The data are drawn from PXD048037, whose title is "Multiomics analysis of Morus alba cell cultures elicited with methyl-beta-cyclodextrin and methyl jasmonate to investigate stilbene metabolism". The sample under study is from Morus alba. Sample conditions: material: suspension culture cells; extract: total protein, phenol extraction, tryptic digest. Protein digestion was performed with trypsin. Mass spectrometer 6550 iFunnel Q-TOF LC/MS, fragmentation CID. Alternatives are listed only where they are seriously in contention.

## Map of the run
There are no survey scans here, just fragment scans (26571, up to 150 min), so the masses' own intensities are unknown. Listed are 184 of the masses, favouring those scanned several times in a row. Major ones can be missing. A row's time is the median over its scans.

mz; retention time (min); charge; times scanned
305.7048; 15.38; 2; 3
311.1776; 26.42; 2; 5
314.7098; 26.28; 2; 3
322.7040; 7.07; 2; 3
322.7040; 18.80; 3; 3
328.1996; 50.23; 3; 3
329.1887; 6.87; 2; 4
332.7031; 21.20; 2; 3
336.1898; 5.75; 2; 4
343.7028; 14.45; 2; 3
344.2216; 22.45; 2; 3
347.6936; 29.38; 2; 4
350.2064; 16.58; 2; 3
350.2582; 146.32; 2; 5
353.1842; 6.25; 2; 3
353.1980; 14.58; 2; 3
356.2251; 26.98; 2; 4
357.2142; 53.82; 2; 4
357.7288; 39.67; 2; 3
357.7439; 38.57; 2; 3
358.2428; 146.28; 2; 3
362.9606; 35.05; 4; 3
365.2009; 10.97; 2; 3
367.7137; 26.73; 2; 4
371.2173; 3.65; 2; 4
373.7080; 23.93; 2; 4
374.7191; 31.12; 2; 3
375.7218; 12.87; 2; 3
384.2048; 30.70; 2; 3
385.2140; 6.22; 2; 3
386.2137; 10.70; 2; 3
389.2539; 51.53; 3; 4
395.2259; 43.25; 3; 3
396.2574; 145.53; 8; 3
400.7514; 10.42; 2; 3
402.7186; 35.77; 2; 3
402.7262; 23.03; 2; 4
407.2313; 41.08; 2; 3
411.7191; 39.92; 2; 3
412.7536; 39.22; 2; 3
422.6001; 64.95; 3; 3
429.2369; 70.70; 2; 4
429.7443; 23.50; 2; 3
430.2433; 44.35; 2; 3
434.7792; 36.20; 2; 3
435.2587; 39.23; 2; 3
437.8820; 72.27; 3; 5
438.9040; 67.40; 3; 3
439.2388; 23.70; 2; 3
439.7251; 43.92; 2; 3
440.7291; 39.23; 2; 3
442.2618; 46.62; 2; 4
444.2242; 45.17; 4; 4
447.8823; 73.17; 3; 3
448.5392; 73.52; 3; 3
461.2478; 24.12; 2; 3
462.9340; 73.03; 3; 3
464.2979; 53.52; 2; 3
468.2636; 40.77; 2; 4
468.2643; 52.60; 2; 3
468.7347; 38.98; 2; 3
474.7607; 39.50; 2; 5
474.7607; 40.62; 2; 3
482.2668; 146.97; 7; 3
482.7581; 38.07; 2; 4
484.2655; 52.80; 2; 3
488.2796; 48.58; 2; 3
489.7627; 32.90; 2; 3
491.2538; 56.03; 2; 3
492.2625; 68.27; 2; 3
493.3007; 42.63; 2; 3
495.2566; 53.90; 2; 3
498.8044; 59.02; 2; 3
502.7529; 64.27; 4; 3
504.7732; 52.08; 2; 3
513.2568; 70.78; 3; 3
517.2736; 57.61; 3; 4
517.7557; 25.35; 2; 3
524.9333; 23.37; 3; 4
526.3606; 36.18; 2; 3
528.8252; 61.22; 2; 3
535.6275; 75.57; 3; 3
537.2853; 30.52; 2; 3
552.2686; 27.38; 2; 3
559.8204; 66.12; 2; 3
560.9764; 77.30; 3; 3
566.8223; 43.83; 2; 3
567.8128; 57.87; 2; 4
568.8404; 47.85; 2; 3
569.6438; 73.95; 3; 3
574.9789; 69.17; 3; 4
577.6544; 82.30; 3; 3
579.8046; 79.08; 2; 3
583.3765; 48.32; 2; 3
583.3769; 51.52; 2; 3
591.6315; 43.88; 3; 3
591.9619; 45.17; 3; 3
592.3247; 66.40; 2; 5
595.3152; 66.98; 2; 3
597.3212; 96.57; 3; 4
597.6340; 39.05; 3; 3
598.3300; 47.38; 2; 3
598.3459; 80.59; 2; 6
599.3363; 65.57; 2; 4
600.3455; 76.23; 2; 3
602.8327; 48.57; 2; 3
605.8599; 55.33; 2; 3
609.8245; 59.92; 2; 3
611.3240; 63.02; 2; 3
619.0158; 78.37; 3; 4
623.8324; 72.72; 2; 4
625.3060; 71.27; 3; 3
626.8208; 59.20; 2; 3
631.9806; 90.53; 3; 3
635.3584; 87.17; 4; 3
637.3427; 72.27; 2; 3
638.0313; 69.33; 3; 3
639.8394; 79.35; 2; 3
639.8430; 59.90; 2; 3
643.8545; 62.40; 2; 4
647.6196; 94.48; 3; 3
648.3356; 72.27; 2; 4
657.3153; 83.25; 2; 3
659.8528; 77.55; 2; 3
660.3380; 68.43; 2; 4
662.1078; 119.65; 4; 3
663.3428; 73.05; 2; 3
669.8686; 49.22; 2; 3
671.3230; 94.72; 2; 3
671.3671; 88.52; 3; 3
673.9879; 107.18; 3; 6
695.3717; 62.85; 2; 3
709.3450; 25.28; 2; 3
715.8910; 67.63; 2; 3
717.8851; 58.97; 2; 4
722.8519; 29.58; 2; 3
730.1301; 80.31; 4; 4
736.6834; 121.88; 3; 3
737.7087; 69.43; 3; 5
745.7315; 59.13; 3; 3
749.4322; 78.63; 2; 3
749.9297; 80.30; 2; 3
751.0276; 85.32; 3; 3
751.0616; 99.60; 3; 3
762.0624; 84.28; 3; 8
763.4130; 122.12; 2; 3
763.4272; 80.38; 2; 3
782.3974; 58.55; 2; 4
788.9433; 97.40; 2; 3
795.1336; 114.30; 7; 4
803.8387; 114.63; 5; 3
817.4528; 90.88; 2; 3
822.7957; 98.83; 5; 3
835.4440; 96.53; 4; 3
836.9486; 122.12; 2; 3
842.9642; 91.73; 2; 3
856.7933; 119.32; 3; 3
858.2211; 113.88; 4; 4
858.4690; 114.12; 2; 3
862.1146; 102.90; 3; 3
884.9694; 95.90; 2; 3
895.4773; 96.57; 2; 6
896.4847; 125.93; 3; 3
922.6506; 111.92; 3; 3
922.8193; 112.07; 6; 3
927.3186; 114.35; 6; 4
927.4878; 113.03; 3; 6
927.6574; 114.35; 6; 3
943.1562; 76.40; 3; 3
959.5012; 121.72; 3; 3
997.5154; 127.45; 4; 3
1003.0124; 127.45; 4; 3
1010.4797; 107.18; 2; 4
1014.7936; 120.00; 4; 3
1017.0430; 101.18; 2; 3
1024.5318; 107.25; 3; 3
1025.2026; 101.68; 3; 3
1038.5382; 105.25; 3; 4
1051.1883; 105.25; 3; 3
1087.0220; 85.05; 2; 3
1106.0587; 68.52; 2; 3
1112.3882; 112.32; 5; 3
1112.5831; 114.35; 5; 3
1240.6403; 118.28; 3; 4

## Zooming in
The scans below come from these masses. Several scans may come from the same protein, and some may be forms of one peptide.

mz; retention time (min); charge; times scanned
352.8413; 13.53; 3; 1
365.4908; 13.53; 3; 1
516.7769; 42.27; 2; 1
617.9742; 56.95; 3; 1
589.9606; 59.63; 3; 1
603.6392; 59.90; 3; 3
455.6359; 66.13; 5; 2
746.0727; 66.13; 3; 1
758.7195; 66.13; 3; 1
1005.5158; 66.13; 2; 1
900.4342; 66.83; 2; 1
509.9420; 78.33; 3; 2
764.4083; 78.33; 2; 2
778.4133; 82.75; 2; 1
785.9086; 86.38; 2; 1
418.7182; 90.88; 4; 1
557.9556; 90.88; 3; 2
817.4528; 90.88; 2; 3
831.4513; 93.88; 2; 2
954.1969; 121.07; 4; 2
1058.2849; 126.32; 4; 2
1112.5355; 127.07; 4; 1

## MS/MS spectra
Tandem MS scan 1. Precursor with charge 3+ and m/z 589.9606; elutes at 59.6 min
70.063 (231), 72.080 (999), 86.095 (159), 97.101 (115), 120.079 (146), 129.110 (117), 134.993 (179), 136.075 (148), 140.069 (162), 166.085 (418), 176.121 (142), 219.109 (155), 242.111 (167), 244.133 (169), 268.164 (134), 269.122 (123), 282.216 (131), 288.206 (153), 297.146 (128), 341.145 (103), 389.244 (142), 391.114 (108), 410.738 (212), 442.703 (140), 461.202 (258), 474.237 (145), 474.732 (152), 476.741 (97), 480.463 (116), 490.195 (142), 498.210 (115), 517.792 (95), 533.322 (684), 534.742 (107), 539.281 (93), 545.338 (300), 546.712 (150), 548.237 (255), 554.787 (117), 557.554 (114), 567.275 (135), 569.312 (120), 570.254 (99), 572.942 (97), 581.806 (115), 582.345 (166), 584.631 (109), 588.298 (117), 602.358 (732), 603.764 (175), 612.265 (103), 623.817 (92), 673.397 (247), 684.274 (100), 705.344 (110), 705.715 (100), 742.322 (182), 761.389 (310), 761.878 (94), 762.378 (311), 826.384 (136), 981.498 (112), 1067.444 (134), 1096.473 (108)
Suggested sequence: VM(ox)LYHQGCFAGGTVLR (65%)
Protein: Stilbene synthase 4 (STS4, A0A1B2LQU7, Morus notabilis), if the peptide is right
Peaks accounted for: 72.080 immonium V, 602.358 y_6, 761.389 y_14++, 545.338 y_5, 548.237 b_9++, 673.397 y_7, 410.738 y_8++, 603.764 b_11-NH3++, 86.095 immonium L/I, 288.206 y_2, 136.075 immonium Y, 120.079 immonium F, 826.384 y_15-NH3++, 554.787 y_11++, 612.265 b_11++

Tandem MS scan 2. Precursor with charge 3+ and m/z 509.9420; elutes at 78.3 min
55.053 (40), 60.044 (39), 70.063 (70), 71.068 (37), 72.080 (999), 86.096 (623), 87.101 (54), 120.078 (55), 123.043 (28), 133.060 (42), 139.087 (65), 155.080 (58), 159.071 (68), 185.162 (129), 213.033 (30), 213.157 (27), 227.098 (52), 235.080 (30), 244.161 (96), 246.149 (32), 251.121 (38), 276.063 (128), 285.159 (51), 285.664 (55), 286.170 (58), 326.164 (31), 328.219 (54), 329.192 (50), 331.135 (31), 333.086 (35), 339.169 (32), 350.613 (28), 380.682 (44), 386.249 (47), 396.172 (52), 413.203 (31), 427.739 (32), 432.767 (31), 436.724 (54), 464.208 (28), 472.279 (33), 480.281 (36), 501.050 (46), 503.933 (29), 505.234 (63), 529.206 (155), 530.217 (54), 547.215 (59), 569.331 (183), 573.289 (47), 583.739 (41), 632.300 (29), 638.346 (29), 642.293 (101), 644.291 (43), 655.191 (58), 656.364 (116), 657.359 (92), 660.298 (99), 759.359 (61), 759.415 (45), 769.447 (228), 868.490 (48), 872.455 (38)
Suggested sequence: DC(cam)GLTIVLSPEVPK (99%)
Protein: Stilbene synthase 4 (STS4, A0A1B2LQU7, Morus notabilis)
Peaks accounted for: 72.080 immonium V, 86.096 immonium L/I, 769.447 y_7, 569.331 y_5, 529.206 b_5-H2O, 276.063 b_2, 656.364 y_6, 642.293 b_6-H2O, 660.298 b_6, 244.161 y_2, 70.063 immonium P, 759.359 b_7, 547.215 b_5, 60.044 immonium S, 872.455 b_8, 333.086 b_3, 472.279 y_4, 413.203 int(SPEV), 503.933 parent-H2O+++, 638.346 y_6-H2O

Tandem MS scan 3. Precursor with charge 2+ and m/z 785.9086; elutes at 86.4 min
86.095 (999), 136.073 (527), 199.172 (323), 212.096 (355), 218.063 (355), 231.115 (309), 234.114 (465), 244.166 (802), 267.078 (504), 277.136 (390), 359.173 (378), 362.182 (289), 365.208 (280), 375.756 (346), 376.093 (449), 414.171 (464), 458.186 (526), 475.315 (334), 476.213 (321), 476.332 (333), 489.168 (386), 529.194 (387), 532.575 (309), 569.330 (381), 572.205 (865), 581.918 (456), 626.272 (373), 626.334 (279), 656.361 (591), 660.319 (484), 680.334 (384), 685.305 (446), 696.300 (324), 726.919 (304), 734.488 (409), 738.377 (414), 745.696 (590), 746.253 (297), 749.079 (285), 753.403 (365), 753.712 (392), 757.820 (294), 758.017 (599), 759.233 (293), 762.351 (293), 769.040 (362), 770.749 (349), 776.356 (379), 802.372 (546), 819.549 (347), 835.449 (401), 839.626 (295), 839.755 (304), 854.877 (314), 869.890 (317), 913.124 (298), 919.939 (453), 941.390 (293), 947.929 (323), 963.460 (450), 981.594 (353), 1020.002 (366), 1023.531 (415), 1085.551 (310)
Against scan 2, the neutral mass is about 43.00 Da heavier. The peaks in common include that scan's y_2, y_5 and y_6. Shifted by that mass: that scan's b_3 to 376.093, b_7 to 802.372.
Suggested sequence: (carb)-DC(cam)GLTIVLSPEVPK (90%)
Protein: Stilbene synthase 4 (STS4, A0A1B2LQU7, Morus notabilis)
Peaks accounted for: 86.095 immonium L/I, 572.205 b_5-H2O, 244.166 y_2, 656.361 y_6, 802.372 b_7, 376.093 b_3, 685.305 b_6-H2O, 489.168 b_4, 569.330 y_5, 981.594 y_9

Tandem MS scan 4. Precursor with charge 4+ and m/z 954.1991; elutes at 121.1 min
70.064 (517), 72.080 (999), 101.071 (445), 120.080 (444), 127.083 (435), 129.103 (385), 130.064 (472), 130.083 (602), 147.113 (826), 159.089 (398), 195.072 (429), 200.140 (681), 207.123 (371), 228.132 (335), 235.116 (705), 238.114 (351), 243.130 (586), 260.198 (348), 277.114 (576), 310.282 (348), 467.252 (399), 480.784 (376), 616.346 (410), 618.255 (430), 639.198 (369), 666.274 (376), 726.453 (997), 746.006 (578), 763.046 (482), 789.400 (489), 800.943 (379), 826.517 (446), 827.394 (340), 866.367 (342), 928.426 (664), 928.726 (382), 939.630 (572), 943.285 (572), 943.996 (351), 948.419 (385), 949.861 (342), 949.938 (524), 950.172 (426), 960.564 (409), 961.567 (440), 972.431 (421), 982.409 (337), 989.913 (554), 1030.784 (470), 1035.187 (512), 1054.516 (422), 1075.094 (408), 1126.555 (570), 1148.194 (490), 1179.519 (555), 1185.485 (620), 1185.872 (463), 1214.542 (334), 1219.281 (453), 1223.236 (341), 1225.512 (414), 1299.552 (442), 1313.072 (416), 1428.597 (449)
Suggested sequence: NIQTC(cam)LEEAFSPYGISDWNSVFWAPHPGGAAIIK, carrying a calcium ion in place of two protons (+37.947 Da) at an undetermined site (40%)
Protein: Stilbene synthase 4 (STS4, A0A1B2LQU7, Morus notabilis), if the peptide is right
Peaks accounted for: 72.080 immonium V, 726.453 y_8, 147.113 y_1, 200.140 a_2, 949.938 parent-NH3++++, 70.064 immonium P, 101.071 immonium Q, 120.080 immonium F, 961.567 y_10 iso1, 960.564 y_10, 129.103 y_1-H2O, 480.784 y_10++, 260.198 y_2, 228.132 b_2

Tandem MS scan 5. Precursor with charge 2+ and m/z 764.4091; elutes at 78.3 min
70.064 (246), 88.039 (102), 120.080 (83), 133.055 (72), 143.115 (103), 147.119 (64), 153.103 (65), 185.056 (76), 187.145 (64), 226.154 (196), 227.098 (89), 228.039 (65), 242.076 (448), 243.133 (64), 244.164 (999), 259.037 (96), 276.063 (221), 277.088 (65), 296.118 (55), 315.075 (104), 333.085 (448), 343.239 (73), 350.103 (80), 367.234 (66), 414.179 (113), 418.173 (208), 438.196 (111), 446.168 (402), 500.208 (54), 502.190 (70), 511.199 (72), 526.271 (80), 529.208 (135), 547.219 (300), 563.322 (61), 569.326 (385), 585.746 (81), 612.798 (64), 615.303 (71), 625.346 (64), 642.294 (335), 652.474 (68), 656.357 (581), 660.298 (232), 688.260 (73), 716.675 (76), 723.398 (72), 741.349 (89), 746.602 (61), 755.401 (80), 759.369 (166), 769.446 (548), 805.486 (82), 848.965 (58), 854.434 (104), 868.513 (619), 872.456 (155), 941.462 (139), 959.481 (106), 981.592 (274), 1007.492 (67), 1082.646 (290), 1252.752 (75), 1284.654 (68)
Same neutral mass as scan 2, at another charge and at about the same time. Recurring here: scan 2's b_5, b_6, b_7, b_8, y_2, y_5, y_6 and y_7.
Suggested sequence: DC(cam)GLTIVLSPEVPK (99%)
Protein: Stilbene synthase 4 (STS4, A0A1B2LQU7, Morus notabilis)
Peaks accounted for: 244.164 y_2, 868.513 y_8, 656.357 y_6, 769.446 y_7, 333.085 b_3, 446.168 b_4, 569.326 y_5, 642.294 b_6-H2O, 547.219 b_5, 1082.646 y_10, 981.592 y_9, 70.064 immonium P, 660.298 b_6, 276.063 b_2, 418.173 a_4, 226.154 y_2-H2O, 759.369 b_7, 872.456 b_8, 941.462 b_9-H2O, 529.208 b_5-H2O, 959.481 b_9, 854.434 b_8-H2O, 315.075 b_3-H2O, 88.039 a_1, 741.349 b_7-H2O, 755.401 parent-H2O++, 1252.752 y_12, 343.239 y_3, 1284.654 b_12

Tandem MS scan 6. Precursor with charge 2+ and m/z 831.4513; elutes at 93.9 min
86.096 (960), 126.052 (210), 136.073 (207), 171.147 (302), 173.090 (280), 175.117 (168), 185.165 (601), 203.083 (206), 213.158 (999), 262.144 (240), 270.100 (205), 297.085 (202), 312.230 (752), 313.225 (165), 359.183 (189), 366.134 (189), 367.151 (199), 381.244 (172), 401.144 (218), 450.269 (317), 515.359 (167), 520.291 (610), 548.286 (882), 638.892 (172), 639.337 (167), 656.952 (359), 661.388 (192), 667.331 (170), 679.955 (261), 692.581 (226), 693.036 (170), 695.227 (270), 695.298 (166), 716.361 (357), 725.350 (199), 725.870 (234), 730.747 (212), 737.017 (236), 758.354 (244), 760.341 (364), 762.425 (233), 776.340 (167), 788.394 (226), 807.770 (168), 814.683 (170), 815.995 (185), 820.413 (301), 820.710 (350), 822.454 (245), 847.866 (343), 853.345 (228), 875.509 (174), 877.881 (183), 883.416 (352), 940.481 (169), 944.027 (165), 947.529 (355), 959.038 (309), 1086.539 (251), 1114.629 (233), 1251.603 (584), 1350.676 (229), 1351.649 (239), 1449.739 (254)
Suggested sequence: VLVVC(cam)SELTIPT(fo)FR (55%); else VLVVC(cam)SELT(fo)IPTFR (30%)
The site of the modification is ambiguous.
Protein: Stilbene synthase 4 (STS4, A0A1B2LQU7, Morus notabilis)
Peaks accounted for, assuming the first: 213.158 b_2, 86.096 immonium L/I, 548.286 y_4, 312.230 b_3, 185.165 a_2, 1251.603 y_10, 716.361 y_12-H2O++, 1449.739 y_12, 822.454 parent-H2O++, 762.425 y_6, 1114.629 b_10, 1350.676 y_11, 875.509 y_7, 667.331 y_11-NH3++, 175.117 y_1

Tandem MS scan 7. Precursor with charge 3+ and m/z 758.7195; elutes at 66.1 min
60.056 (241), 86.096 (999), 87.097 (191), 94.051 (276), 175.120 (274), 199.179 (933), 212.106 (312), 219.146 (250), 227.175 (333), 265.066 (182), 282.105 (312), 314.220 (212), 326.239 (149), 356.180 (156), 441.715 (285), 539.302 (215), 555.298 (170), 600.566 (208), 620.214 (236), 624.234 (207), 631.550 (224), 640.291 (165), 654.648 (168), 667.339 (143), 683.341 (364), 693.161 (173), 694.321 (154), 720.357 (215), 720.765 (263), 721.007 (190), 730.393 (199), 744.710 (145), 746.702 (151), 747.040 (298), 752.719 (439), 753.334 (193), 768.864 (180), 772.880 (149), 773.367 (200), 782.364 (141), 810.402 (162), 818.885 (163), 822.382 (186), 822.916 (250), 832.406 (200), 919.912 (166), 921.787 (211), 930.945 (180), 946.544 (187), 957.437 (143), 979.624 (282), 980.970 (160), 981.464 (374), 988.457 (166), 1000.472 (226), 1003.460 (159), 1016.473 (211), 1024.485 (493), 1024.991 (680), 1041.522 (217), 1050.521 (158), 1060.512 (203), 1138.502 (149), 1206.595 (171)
Suggested sequence: LISTSEVILPNSENTVGGHLR + a calcium ion in place of two protons (+37.947 Da) (site open) (30%)
Protein: Stilbene synthase 4 (STS4, A0A1B2LQU7, Morus notabilis), if the peptide is right
Peaks accounted for: 86.096 immonium L/I, 199.179 a_2, 1024.991 y_19++ iso1, 1024.485 y_19++, 752.719 parent-H2O+++, 227.175 b_2, 175.120 y_1, 1041.522 b_20-H2O++, 539.302 y_5, 730.393 b_7, 980.970 y_18++, 1050.521 b_20++, 772.880 y_14++

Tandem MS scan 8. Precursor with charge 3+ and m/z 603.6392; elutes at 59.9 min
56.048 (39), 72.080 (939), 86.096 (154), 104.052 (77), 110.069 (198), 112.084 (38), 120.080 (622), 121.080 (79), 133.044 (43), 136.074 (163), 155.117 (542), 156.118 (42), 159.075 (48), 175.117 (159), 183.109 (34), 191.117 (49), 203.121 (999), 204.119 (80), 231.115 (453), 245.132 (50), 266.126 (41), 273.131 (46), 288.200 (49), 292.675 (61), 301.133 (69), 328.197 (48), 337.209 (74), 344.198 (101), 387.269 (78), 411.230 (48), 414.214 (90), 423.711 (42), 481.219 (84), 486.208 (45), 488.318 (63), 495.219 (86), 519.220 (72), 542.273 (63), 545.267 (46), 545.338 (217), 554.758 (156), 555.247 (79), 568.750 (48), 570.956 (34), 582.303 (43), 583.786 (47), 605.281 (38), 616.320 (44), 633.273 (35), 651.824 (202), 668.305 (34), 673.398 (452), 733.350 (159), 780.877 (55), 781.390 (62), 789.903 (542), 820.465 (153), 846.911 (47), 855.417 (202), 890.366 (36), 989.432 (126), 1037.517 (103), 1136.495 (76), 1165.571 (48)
Suggested sequence: VMLYHQGC(cam)FAGGTVLR (99%)
Protein: Stilbene synthase 4 (STS4, A0A1B2LQU7, Morus notabilis)
Peaks accounted for: 203.121 a_2, 72.080 immonium V, 120.080 immonium F, 789.903 y_14++, 231.115 b_2, 673.398 y_7, 545.338 y_5, 651.824 y_12++, 855.417 y_15++, 110.069 immonium H, 136.074 immonium Y, 175.117 y_1, 733.350 y_13++, 86.096 immonium L/I, 820.465 y_8, 989.432 b_8, 1037.517 y_10, 344.198 b_3, 414.214 int(LYH), 495.219 b_8++, 387.269 y_3, 104.052 immonium M, 1136.495 b_9, 542.273 int(LYHQ), 488.318 y_4, 781.390 y_14-NH3++, 292.675 y_6-H2O++, 780.877 y_14-H2O++, 245.132 int(ML), 288.200 y_2, 159.075 int(GT), 328.197 y_7-H2O++, 1165.571 y_11, 568.750 b_9++, 846.911 y_15-NH3++, 486.208 b_8-H2O++, 133.044 immonium C(cam), 266.126 int(HQ)

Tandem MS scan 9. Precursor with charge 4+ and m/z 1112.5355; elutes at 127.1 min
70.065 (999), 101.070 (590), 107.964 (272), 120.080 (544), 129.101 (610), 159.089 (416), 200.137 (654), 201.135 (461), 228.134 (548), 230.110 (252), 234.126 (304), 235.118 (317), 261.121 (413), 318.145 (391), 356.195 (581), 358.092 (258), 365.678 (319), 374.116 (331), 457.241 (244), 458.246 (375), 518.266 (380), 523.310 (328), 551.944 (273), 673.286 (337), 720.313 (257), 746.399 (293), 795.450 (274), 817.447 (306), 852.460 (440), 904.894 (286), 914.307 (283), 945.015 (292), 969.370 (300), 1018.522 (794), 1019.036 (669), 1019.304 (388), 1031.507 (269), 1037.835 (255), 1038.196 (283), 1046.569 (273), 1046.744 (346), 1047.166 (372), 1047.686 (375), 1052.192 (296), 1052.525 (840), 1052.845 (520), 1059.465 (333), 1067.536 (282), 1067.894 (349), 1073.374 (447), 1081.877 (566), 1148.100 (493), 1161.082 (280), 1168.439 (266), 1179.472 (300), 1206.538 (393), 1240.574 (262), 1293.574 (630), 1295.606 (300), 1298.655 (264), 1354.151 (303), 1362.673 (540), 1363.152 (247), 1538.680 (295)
Suggested sequence: no confident match

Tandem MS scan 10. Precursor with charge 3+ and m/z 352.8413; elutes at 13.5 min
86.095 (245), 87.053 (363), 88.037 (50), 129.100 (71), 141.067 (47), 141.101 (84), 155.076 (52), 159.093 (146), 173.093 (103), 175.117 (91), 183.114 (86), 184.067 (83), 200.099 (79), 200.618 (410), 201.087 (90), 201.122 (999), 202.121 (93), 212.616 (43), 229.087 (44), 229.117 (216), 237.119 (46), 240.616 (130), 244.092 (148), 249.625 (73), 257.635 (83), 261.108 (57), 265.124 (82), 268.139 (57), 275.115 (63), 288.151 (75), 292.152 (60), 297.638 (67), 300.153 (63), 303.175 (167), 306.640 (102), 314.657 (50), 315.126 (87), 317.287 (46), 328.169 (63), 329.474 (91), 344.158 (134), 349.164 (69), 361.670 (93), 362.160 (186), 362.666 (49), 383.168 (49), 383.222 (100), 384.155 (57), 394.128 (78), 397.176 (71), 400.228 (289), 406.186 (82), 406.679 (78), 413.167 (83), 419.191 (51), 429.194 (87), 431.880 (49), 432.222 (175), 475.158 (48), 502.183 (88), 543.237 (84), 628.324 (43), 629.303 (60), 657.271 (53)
Suggested sequence: DLAENNPGAR (99%)
Protein: Stilbene synthase 4 (STS4, A0A1B2LQU7, Morus notabilis)
Peaks accounted for: 201.122 a_2, 200.618 y_4++, 87.053 immonium N, 400.228 y_4, 86.095 immonium L/I, 229.117 b_2, 303.175 y_3, 244.092 int(EN), 173.093 int(AE-CO), 175.117 y_1, 201.087 int(AE), 429.194 b_4, 315.126 int(AEN), 543.237 b_5, 257.635 y_5++, 406.186 y_8-NH3++, 300.153 b_3, 657.271 b_6, 88.037 a_1, 314.657 y_6++, 383.168 int(NNPG)

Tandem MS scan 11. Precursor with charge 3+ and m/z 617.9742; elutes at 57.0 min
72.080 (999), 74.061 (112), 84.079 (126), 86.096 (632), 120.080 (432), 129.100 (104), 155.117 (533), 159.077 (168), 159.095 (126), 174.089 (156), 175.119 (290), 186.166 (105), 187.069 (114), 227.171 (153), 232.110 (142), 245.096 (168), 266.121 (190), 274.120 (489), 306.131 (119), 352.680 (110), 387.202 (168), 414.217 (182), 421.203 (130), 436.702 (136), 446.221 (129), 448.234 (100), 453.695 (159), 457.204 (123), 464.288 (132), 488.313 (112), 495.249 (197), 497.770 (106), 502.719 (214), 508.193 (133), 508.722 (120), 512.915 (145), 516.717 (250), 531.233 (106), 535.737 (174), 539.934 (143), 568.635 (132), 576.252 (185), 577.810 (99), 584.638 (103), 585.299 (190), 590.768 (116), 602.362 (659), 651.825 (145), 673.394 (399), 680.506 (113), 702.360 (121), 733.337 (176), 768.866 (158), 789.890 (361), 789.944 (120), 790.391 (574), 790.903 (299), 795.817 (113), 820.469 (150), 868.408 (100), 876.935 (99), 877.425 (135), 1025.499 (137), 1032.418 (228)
Relative to scan 8, this peptide measures about 43.01 Da heavier. The peaks in common include that scan's y_1, y_4, y_7, y_8, y_12++, y_13++ and y_14++. Shifted by that mass, divided by the ion's charge: that scan's b_2 to 274.120, b_3 to 387.202, b_8 to 1032.418, b_8++ to 516.717.
Suggested sequence: (carb)-VMLYHQGC(cam)FAGGTVLR (80%)
Protein: Stilbene synthase 4 (STS4, A0A1B2LQU7, Morus notabilis), if the peptide is right
Peaks accounted for: 72.080 immonium V, 602.362 y_6, 86.096 immonium L/I, 790.391 y_14++ iso1, 274.120 b_2, 120.080 immonium F, 673.394 y_7, 789.890 y_14++, 175.119 y_1, 516.717 b_8++, 1032.418 b_8, 266.121 int(HQ), 733.337 y_13++, 387.202 b_3, 820.469 y_8, 651.825 y_12++, 436.702 b_7++, 74.061 immonium T, 488.313 y_4

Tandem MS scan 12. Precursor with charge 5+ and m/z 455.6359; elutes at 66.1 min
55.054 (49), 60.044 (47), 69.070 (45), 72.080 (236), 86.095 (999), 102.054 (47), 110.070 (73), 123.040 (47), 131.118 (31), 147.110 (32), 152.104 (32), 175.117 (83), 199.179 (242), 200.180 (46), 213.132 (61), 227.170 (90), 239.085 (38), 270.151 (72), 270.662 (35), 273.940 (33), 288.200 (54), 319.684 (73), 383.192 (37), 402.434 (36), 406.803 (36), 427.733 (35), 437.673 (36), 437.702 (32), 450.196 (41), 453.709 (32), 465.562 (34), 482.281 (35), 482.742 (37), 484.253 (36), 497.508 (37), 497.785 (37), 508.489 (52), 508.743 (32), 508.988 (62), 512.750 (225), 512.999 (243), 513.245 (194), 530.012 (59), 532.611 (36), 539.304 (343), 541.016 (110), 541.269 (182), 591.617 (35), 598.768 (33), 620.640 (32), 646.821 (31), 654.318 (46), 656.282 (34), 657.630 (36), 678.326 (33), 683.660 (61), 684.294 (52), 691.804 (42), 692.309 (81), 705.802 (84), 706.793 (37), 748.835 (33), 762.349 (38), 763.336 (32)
Suggested sequence: LISTSEVILPNSENTVGGHLR with a potassium ion in place of a proton (+37.956 Da); the site is not settled (40%)
Protein: Stilbene synthase 4 (STS4, A0A1B2LQU7, Morus notabilis), if the peptide is right
Peaks accounted for: 86.095 immonium L/I, 539.304 y_5, 199.179 a_2, 72.080 immonium V, 227.170 b_2, 175.117 y_1, 110.070 immonium H, 319.684 y_6++, 270.151 y_5++, 213.132 y_3++, 288.200 y_2, 60.044 immonium S, 102.054 immonium E, 200.180 a_2 iso1, 654.318 y_18+++, 482.742 y_9-H2O++, 482.281 y_4, 591.617 y_16+++, 620.640 y_17+++

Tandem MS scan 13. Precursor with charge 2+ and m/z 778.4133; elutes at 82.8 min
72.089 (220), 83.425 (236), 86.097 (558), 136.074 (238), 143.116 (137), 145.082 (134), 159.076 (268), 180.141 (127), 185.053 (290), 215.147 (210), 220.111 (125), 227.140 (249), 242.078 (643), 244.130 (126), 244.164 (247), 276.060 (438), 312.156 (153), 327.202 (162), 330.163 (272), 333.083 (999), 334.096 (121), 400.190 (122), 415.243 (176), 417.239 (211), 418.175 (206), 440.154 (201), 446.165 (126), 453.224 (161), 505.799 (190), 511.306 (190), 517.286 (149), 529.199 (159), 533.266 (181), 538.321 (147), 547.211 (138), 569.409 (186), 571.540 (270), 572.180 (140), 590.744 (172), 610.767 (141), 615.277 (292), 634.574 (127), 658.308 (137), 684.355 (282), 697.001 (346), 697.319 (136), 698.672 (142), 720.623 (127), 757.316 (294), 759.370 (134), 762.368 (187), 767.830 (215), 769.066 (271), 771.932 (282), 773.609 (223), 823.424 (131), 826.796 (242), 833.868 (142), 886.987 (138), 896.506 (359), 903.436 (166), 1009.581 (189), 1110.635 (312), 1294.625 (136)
Relative to scan 2, this peptide measures about 28.01 Da heavier. Shared peaks include scan 2's b_2, b_3, b_5, b_7 and y_2. Moved by the same mass: scan 2's y_6 to 684.355.
Suggested sequence: DC(cam)GLTIVLS(fo)PEVPK (85%)
Protein: Stilbene synthase 4 (STS4, A0A1B2LQU7, Morus notabilis)
Peaks accounted for: 333.083 b_3, 86.097 immonium L/I, 276.060 b_2, 896.506 y_8, 1110.635 y_10, 684.355 y_6, 227.140 y_2-NH3, 244.164 y_2, 1009.581 y_9, 529.199 b_5-H2O, 547.211 b_5, 1294.625 b_12-H2O, 759.370 b_7, 446.165 b_4

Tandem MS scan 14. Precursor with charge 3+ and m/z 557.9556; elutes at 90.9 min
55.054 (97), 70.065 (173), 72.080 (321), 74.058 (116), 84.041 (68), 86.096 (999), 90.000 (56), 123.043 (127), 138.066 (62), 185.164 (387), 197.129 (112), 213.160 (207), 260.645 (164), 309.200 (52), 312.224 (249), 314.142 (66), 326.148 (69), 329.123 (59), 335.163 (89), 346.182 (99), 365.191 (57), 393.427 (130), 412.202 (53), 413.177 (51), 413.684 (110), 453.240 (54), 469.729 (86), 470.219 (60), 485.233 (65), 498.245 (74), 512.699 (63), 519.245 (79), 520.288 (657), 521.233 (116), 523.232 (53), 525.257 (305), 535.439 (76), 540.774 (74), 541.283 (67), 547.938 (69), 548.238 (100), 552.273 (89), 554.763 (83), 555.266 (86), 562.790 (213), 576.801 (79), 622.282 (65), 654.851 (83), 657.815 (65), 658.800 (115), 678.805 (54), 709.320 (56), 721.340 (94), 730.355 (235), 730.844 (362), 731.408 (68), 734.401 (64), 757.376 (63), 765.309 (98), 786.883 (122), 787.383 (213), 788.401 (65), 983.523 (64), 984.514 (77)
Suggested sequence: no peptide assigned

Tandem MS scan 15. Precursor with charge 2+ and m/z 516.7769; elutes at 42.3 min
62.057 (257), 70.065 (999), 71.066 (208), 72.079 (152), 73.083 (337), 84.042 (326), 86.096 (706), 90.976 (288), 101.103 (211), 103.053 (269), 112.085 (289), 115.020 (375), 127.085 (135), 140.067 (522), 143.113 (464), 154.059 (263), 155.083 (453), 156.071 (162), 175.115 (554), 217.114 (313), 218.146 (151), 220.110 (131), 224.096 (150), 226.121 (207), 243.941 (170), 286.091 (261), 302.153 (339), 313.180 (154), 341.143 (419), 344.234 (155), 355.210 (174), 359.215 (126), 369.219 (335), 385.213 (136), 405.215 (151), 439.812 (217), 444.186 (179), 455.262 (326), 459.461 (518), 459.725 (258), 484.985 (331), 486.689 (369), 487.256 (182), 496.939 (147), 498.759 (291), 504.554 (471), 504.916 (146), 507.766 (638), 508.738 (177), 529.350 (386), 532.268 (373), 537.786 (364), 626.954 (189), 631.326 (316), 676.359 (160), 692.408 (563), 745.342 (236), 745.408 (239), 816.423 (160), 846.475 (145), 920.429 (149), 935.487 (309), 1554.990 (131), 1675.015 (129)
Suggested sequence: PGADYQLIR (99%)
Protein: Stilbene synthase 4 (STS4, A0A1B2LQU7, Morus notabilis)
Peaks accounted for: 70.065 immonium P, 86.096 immonium L/I, 507.766 parent-H2O++, 692.408 y_5, 155.083 b_2, 341.143 b_4, 529.350 y_4, 935.487 y_8, 112.085 immonium R-NH3, 745.342 b_7, 226.121 b_3, 405.215 int(YQL), 127.085 a_2

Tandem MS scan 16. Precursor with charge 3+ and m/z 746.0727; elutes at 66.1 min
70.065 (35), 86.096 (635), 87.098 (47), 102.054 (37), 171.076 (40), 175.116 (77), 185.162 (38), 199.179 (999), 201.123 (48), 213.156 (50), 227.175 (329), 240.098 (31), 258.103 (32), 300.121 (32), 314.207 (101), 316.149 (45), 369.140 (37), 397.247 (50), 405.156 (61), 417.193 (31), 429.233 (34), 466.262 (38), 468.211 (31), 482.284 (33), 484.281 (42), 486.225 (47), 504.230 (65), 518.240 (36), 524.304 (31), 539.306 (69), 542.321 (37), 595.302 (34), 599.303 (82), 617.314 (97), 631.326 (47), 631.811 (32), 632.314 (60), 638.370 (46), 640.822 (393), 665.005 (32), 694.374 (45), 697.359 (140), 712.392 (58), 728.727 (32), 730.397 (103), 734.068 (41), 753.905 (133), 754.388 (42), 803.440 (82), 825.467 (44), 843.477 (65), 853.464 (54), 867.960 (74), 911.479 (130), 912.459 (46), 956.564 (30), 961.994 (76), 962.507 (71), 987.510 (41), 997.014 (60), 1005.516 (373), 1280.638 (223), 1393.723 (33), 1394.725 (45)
Suggested sequence: LISTSEVILPNSENTVGGHLR (99%)
Protein: Stilbene synthase 4 (STS4, A0A1B2LQU7, Morus notabilis)
Peaks accounted for: 199.179 a_2, 86.096 immonium L/I, 640.822 y_12++, 1005.516 y_19++, 227.175 b_2, 1280.638 y_12, 697.359 y_13++, 753.905 y_14++, 911.479 y_17++, 730.397 b_7, 314.207 b_3, 803.440 y_15++, 175.116 y_1, 961.994 y_18++, 867.960 y_16++, 539.306 y_5, 843.477 b_8, 997.014 y_19-NH3++, 632.314 y_12-NH3++, 712.392 b_7-H2O, 853.464 y_8, 397.247 b_4-H2O, 201.123 int(IS), 87.098 immonium L/I iso1, 631.326 b_6, 638.370 y_6, 316.149 int(SEV), 1394.725 y_13 iso1, 825.467 b_8-H2O, 484.281 b_5-H2O, 102.054 immonium E, 70.065 immonium P, 429.233 int(SEVI), 482.284 y_4, 1393.723 y_13, 631.811 y_12-H2O++, 956.564 b_9

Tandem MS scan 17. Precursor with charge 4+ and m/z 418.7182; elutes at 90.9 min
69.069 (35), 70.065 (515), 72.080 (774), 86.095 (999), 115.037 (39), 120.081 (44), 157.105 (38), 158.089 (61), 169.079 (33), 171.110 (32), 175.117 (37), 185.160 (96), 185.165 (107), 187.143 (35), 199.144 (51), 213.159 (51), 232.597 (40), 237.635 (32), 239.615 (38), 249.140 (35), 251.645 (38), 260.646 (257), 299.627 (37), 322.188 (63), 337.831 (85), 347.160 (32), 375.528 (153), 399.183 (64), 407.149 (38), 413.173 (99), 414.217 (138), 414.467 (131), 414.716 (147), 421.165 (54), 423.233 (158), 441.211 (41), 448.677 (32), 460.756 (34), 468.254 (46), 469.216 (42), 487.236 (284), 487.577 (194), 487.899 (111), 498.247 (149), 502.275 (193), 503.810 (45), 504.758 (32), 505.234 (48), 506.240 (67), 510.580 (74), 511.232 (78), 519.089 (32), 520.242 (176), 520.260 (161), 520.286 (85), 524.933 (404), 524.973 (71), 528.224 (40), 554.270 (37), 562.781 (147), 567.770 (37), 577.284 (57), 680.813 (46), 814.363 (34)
Suggested sequence: VLVVC(cam)SELTIPTFR, carrying a calcium ion in place of two protons (+37.947 Da) at an undetermined site (40%)
Protein: Stilbene synthase 4 (STS4, A0A1B2LQU7, Morus notabilis), if the peptide is right
Peaks accounted for: 86.095 immonium L/I, 72.080 immonium V, 70.065 immonium P, 260.646 y_4++, 502.275 y_4-H2O, 423.233 y_3, 414.716 parent-H2O++++ iso2, 414.217 parent-H2O++++, 414.467 parent-H2O++++ iso1, 185.165 a_2, 520.286 y_4, 322.188 y_2, 199.144 int(VV), 213.159 b_2, 680.813 y_11++, 120.081 immonium F, 251.645 y_4-H2O++, 175.117 y_1

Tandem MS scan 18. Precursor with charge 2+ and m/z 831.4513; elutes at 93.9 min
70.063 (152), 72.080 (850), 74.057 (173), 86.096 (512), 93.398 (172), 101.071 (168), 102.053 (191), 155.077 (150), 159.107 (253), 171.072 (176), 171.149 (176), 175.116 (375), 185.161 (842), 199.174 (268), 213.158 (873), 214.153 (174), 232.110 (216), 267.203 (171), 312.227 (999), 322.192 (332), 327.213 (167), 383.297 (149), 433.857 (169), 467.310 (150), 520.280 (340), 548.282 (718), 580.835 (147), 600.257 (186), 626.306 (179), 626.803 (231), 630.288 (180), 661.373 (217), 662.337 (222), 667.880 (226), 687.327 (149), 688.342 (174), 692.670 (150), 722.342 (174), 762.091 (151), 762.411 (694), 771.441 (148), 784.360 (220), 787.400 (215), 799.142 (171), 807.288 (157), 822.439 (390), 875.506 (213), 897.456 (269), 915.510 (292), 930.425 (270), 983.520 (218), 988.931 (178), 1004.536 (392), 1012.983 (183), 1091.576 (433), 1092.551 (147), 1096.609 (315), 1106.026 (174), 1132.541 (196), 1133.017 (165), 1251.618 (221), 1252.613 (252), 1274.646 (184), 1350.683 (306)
Suggested sequence: VLVVC(cam)SELTIPT(fo)FR (85%)
Protein: Stilbene synthase 4 (STS4, A0A1B2LQU7, Morus notabilis)
Peaks accounted for: 312.227 b_3, 213.158 b_2, 72.080 immonium V, 548.282 y_4, 762.411 y_6, 86.096 immonium L/I, 1091.576 y_9, 1004.536 y_8, 822.439 parent-H2O++, 175.116 y_1, 322.192 y_2, 1096.609 b_10-H2O, 1350.683 y_11, 1252.613 y_10 iso1, 626.803 y_10++ iso1, 1251.618 y_10, 983.520 b_9-H2O, 661.373 y_5, 787.400 b_7, 875.506 y_7, 626.306 y_10++, 70.063 immonium P

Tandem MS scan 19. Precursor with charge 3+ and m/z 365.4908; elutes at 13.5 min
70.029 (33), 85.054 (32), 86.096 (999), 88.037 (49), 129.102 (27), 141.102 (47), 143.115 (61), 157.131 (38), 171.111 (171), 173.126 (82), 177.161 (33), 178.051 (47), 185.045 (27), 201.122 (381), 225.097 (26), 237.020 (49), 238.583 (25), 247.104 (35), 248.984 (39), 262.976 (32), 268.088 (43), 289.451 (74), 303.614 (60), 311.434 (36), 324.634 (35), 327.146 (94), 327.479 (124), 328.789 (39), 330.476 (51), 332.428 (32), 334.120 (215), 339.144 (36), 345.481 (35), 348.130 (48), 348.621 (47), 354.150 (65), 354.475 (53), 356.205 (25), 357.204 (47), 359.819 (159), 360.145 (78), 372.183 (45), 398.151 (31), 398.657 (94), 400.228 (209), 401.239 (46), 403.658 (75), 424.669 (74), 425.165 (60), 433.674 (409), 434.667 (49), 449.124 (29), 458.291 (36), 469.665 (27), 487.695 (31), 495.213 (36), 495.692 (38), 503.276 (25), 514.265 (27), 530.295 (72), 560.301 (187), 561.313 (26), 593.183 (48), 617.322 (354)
Suggested sequence: unknown

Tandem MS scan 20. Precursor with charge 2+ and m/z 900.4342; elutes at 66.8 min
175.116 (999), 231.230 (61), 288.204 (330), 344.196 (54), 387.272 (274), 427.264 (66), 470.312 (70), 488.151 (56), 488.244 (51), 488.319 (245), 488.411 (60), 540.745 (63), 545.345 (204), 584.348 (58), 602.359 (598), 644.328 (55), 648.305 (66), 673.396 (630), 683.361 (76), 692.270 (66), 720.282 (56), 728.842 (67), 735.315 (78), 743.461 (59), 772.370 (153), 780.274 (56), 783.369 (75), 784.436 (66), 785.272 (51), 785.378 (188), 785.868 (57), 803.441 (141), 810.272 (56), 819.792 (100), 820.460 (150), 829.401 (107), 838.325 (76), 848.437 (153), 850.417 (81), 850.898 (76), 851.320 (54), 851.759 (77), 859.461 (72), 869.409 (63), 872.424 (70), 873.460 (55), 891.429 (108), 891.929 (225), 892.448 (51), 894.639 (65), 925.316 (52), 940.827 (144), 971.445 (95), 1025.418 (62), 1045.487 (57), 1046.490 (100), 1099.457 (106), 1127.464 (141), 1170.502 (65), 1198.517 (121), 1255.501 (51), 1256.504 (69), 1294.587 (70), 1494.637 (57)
Compared with scan 8, the neutral mass is about 9.04 Da lighter. The peaks in common include that scan's b_3, y_1, y_2, y_3, y_4, y_5, y_7 and y_8. Shifted by that mass, divided by the ion's charge: scan 8's b_9 to 1127.464, y_13++ to 728.842, y_14++ to 785.378, y_15++ to 850.898.
Suggested sequence: VMLYHQGC(triox)FAGGTVLR (90%)
Protein: Stilbene synthase 4 (STS4, A0A1B2LQU7, Morus notabilis)
Peaks accounted for: 175.116 y_1, 673.396 y_7, 602.359 y_6, 288.204 y_2, 387.272 y_3, 488.319 y_4, 891.929 parent-NH3++, 545.345 y_5, 785.378 y_14++, 772.370 b_6, 820.460 y_8, 1127.464 b_9, 803.441 y_8-NH3, 1198.517 b_10, 891.429 parent-H2O++, 829.401 b_7, 971.445 y_9, 850.898 y_15++, 470.312 y_4-H2O, 1256.504 b_11 iso1, 728.842 y_13++, 1170.502 a_10, 584.348 y_6-H2O, 1494.637 b_14-H2O, 644.328 b_5, 344.196 b_3, 1255.501 b_11

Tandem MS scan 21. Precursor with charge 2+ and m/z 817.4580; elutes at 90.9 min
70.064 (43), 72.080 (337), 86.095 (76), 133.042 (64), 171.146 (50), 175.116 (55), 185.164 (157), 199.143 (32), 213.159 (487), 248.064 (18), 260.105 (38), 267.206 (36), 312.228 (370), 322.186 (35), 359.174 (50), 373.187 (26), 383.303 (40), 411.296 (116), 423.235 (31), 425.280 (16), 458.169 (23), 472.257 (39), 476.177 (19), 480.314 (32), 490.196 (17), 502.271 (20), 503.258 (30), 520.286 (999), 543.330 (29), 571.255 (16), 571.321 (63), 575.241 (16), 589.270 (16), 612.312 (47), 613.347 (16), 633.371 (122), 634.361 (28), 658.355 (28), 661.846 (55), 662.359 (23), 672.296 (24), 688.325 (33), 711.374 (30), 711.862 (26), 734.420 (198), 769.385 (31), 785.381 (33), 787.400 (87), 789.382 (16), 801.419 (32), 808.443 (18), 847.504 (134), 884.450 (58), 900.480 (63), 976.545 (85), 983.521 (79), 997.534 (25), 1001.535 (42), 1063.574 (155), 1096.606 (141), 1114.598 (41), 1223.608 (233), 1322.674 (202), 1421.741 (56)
Against scan 18, this peptide measures about 27.99 Da lighter. Recurring here: that scan's b_2, b_3, b_7, y_1 and y_2. Moved by the same mass: that scan's y_4 to 520.286, y_6 to 734.420, y_7 to 847.504, y_8 to 976.545, y_9 to 1063.574.
Suggested sequence: VLVVC(cam)SELTIPTFR (99%)
Protein: Stilbene synthase 4 (STS4, A0A1B2LQU7, Morus notabilis)
Peaks accounted for: 520.286 y_4, 213.159 b_2, 312.228 b_3, 72.080 immonium V, 1223.608 y_10, 1322.674 y_11, 734.420 y_6, 185.164 a_2, 1063.574 y_9, 1096.606 b_10-H2O, 847.504 y_7, 633.371 y_5, 411.296 b_4, 787.400 b_7, 976.545 y_8, 983.521 b_9-H2O, 86.095 immonium L/I, 133.042 immonium C(cam), 900.480 b_8, 571.321 b_5, 1421.741 y_12, 661.846 y_11++, 175.116 y_1, 359.174 int(VVC(cam)), 612.312 y_10++, 70.064 immonium P, 1001.535 b_9, 1114.598 b_10, 383.303 a_4, 472.257 int(LVVC(cam)), 260.105 int(VC(cam)), 322.186 y_2, 199.143 int(VV), 769.385 b_7-H2O, 423.235 y_3, 711.374 y_12++, 503.258 y_4-NH3, 543.330 a_5, 658.355 b_6, 502.271 y_4-H2O, 476.177 int(VC(cam)SE), 808.443 parent-H2O++, 490.196 int(C(cam)SEL)

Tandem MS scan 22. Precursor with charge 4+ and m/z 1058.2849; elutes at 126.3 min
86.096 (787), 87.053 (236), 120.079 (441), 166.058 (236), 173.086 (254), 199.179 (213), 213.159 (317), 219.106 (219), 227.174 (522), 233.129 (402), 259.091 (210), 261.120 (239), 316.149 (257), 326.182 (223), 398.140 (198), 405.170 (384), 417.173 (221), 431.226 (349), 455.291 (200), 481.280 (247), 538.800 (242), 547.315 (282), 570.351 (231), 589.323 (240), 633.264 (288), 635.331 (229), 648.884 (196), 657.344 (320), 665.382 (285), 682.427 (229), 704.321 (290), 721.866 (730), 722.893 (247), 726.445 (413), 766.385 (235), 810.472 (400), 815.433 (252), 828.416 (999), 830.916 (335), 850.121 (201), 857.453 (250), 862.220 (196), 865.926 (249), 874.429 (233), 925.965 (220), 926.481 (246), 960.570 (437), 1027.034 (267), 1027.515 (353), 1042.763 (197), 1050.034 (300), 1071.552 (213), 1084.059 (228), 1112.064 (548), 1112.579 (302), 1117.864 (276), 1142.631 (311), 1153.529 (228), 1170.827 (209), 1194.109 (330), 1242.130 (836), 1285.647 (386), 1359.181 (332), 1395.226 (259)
Suggested sequence: LIGK(carb)NIQTC(cam)LEEAFSPYGISDWNSVFWAPHPGGAAIIK (25%)
Protein: Stilbene synthase 4 (STS4, A0A1B2LQU7, Morus notabilis), if the peptide is right
Peaks accounted for: 828.416 y_23+++, 1242.130 y_23++, 86.096 immonium L/I, 721.866 b_12++, 1112.064 y_21++, 227.174 b_2, 120.079 immonium F, 960.570 y_10, 726.445 y_8, 233.129 int(PY-CO), 810.472 b_7, 1285.647 y_24++, 431.226 int(PYGI), 830.916 b_14++, 1359.181 y_25++, 657.344 b_11++, 665.382 b_6-NH3, 1027.034 y_19++, 316.149 int(ISD), 865.926 b_15-NH3++, 261.120 int(PY), 87.053 immonium N, 874.429 b_15++, 682.427 b_6, 925.965 y_17++, 1071.552 b_9, 199.179 a_2, 259.091 int(EE), 455.291 b_4

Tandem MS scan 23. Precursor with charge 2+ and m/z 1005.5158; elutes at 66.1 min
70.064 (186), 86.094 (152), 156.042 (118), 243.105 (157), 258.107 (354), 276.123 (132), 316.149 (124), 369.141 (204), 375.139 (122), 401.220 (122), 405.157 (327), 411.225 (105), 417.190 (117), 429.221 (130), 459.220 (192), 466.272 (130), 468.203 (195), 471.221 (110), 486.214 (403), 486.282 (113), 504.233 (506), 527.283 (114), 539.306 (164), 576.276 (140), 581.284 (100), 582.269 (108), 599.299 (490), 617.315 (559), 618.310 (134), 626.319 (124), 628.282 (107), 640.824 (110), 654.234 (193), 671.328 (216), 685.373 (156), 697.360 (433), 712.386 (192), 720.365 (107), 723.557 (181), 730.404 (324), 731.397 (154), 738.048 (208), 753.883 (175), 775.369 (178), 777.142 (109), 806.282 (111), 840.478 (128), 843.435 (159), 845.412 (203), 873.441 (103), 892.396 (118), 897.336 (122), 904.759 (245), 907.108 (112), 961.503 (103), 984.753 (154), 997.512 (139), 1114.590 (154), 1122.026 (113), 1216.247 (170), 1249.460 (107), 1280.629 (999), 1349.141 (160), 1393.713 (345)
Compared with scan 16, the neutral mass is about 226.18 Da lighter. The peaks in common include scan 16's y_5, y_12, y_12++, y_13 and y_13++. Shifted by that mass: scan 16's b_6 to 405.157 (b_4 here).
Suggested sequence: STSEVILPNSENTVGGHLR (85%)
Protein: Stilbene synthase 4 (STS4, A0A1B2LQU7, Morus notabilis)
Peaks accounted for: 1280.629 y_12, 617.315 b_6, 504.233 b_5, 599.299 b_6-H2O, 697.360 y_13++, 486.214 b_5-H2O, 258.107 b_3-H2O, 1393.713 y_13, 405.157 b_4, 730.404 b_7, 712.386 b_7-H2O, 70.064 immonium P, 539.306 y_5, 86.094 immonium L/I, 276.123 b_3, 316.149 int(SEV), 640.824 y_12++

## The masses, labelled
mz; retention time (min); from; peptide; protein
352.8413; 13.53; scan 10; DLAENNPGAR; STS4
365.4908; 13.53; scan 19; unknown; -
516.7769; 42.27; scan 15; PGADYQLIR; STS4
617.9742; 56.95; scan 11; (carb)-VMLYHQGC(cam)FAGGTVLR (uncertain); STS4, if the peptide is right
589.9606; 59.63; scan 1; VM(ox)LYHQGCFAGGTVLR (uncertain); STS4, if the peptide is right
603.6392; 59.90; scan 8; VMLYHQGC(cam)FAGGTVLR; STS4
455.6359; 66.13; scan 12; LISTSEVILPNSENTVGGHLR plus a potassium ion in place of a proton (+37.956 Da), site not determined (only a guess); STS4, if the peptide is right
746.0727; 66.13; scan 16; LISTSEVILPNSENTVGGHLR; STS4
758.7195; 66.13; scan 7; LISTSEVILPNSENTVGGHLR + a calcium ion in place of two protons (+37.947 Da) (site open) (only a guess); STS4, if the peptide is right
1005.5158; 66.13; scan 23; STSEVILPNSENTVGGHLR; STS4
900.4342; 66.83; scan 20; VMLYHQGC(triox)FAGGTVLR; STS4
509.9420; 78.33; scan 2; DC(cam)GLTIVLSPEVPK; STS4
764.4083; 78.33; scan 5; DC(cam)GLTIVLSPEVPK; STS4
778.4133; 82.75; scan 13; DC(cam)GLTIVLS(fo)PEVPK; STS4
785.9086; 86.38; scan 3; (carb)-DC(cam)GLTIVLSPEVPK; STS4
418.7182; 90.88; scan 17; VLVVC(cam)SELTIPTFR with a calcium ion in place of two protons (+37.947 Da) (unlocalised) (only a guess); STS4, if the peptide is right
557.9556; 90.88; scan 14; unknown; -
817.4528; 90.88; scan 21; VLVVC(cam)SELTIPTFR; STS4
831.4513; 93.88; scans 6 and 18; VLVVC(cam)SELTIPT(fo)FR; STS4
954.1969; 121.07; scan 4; NIQTC(cam)LEEAFSPYGISDWNSVFWAPHPGGAAIIK + a calcium ion in place of two protons (+37.947 Da) (site open) (only a guess); STS4, if the peptide is right
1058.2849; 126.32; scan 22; LIGK(carb)NIQTC(cam)LEEAFSPYGISDWNSVFWAPHPGGAAIIK (only a guess); STS4, if the peptide is right
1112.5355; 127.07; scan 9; unknown; -

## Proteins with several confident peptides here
- Scans 2, 3, 5, 6, 8, 10, 13, 15, 16, 18, 20, 21 and 23: 7 peptides of Stilbene synthase 4 (STS4, A0A1B2LQU7, Morus notabilis). These scans cover residues 144-152, 163-178, 182-205 and 247-281 of its 399 residues. Scans 1, 4, 7, 11, 12, 17 and 22 may belong here too.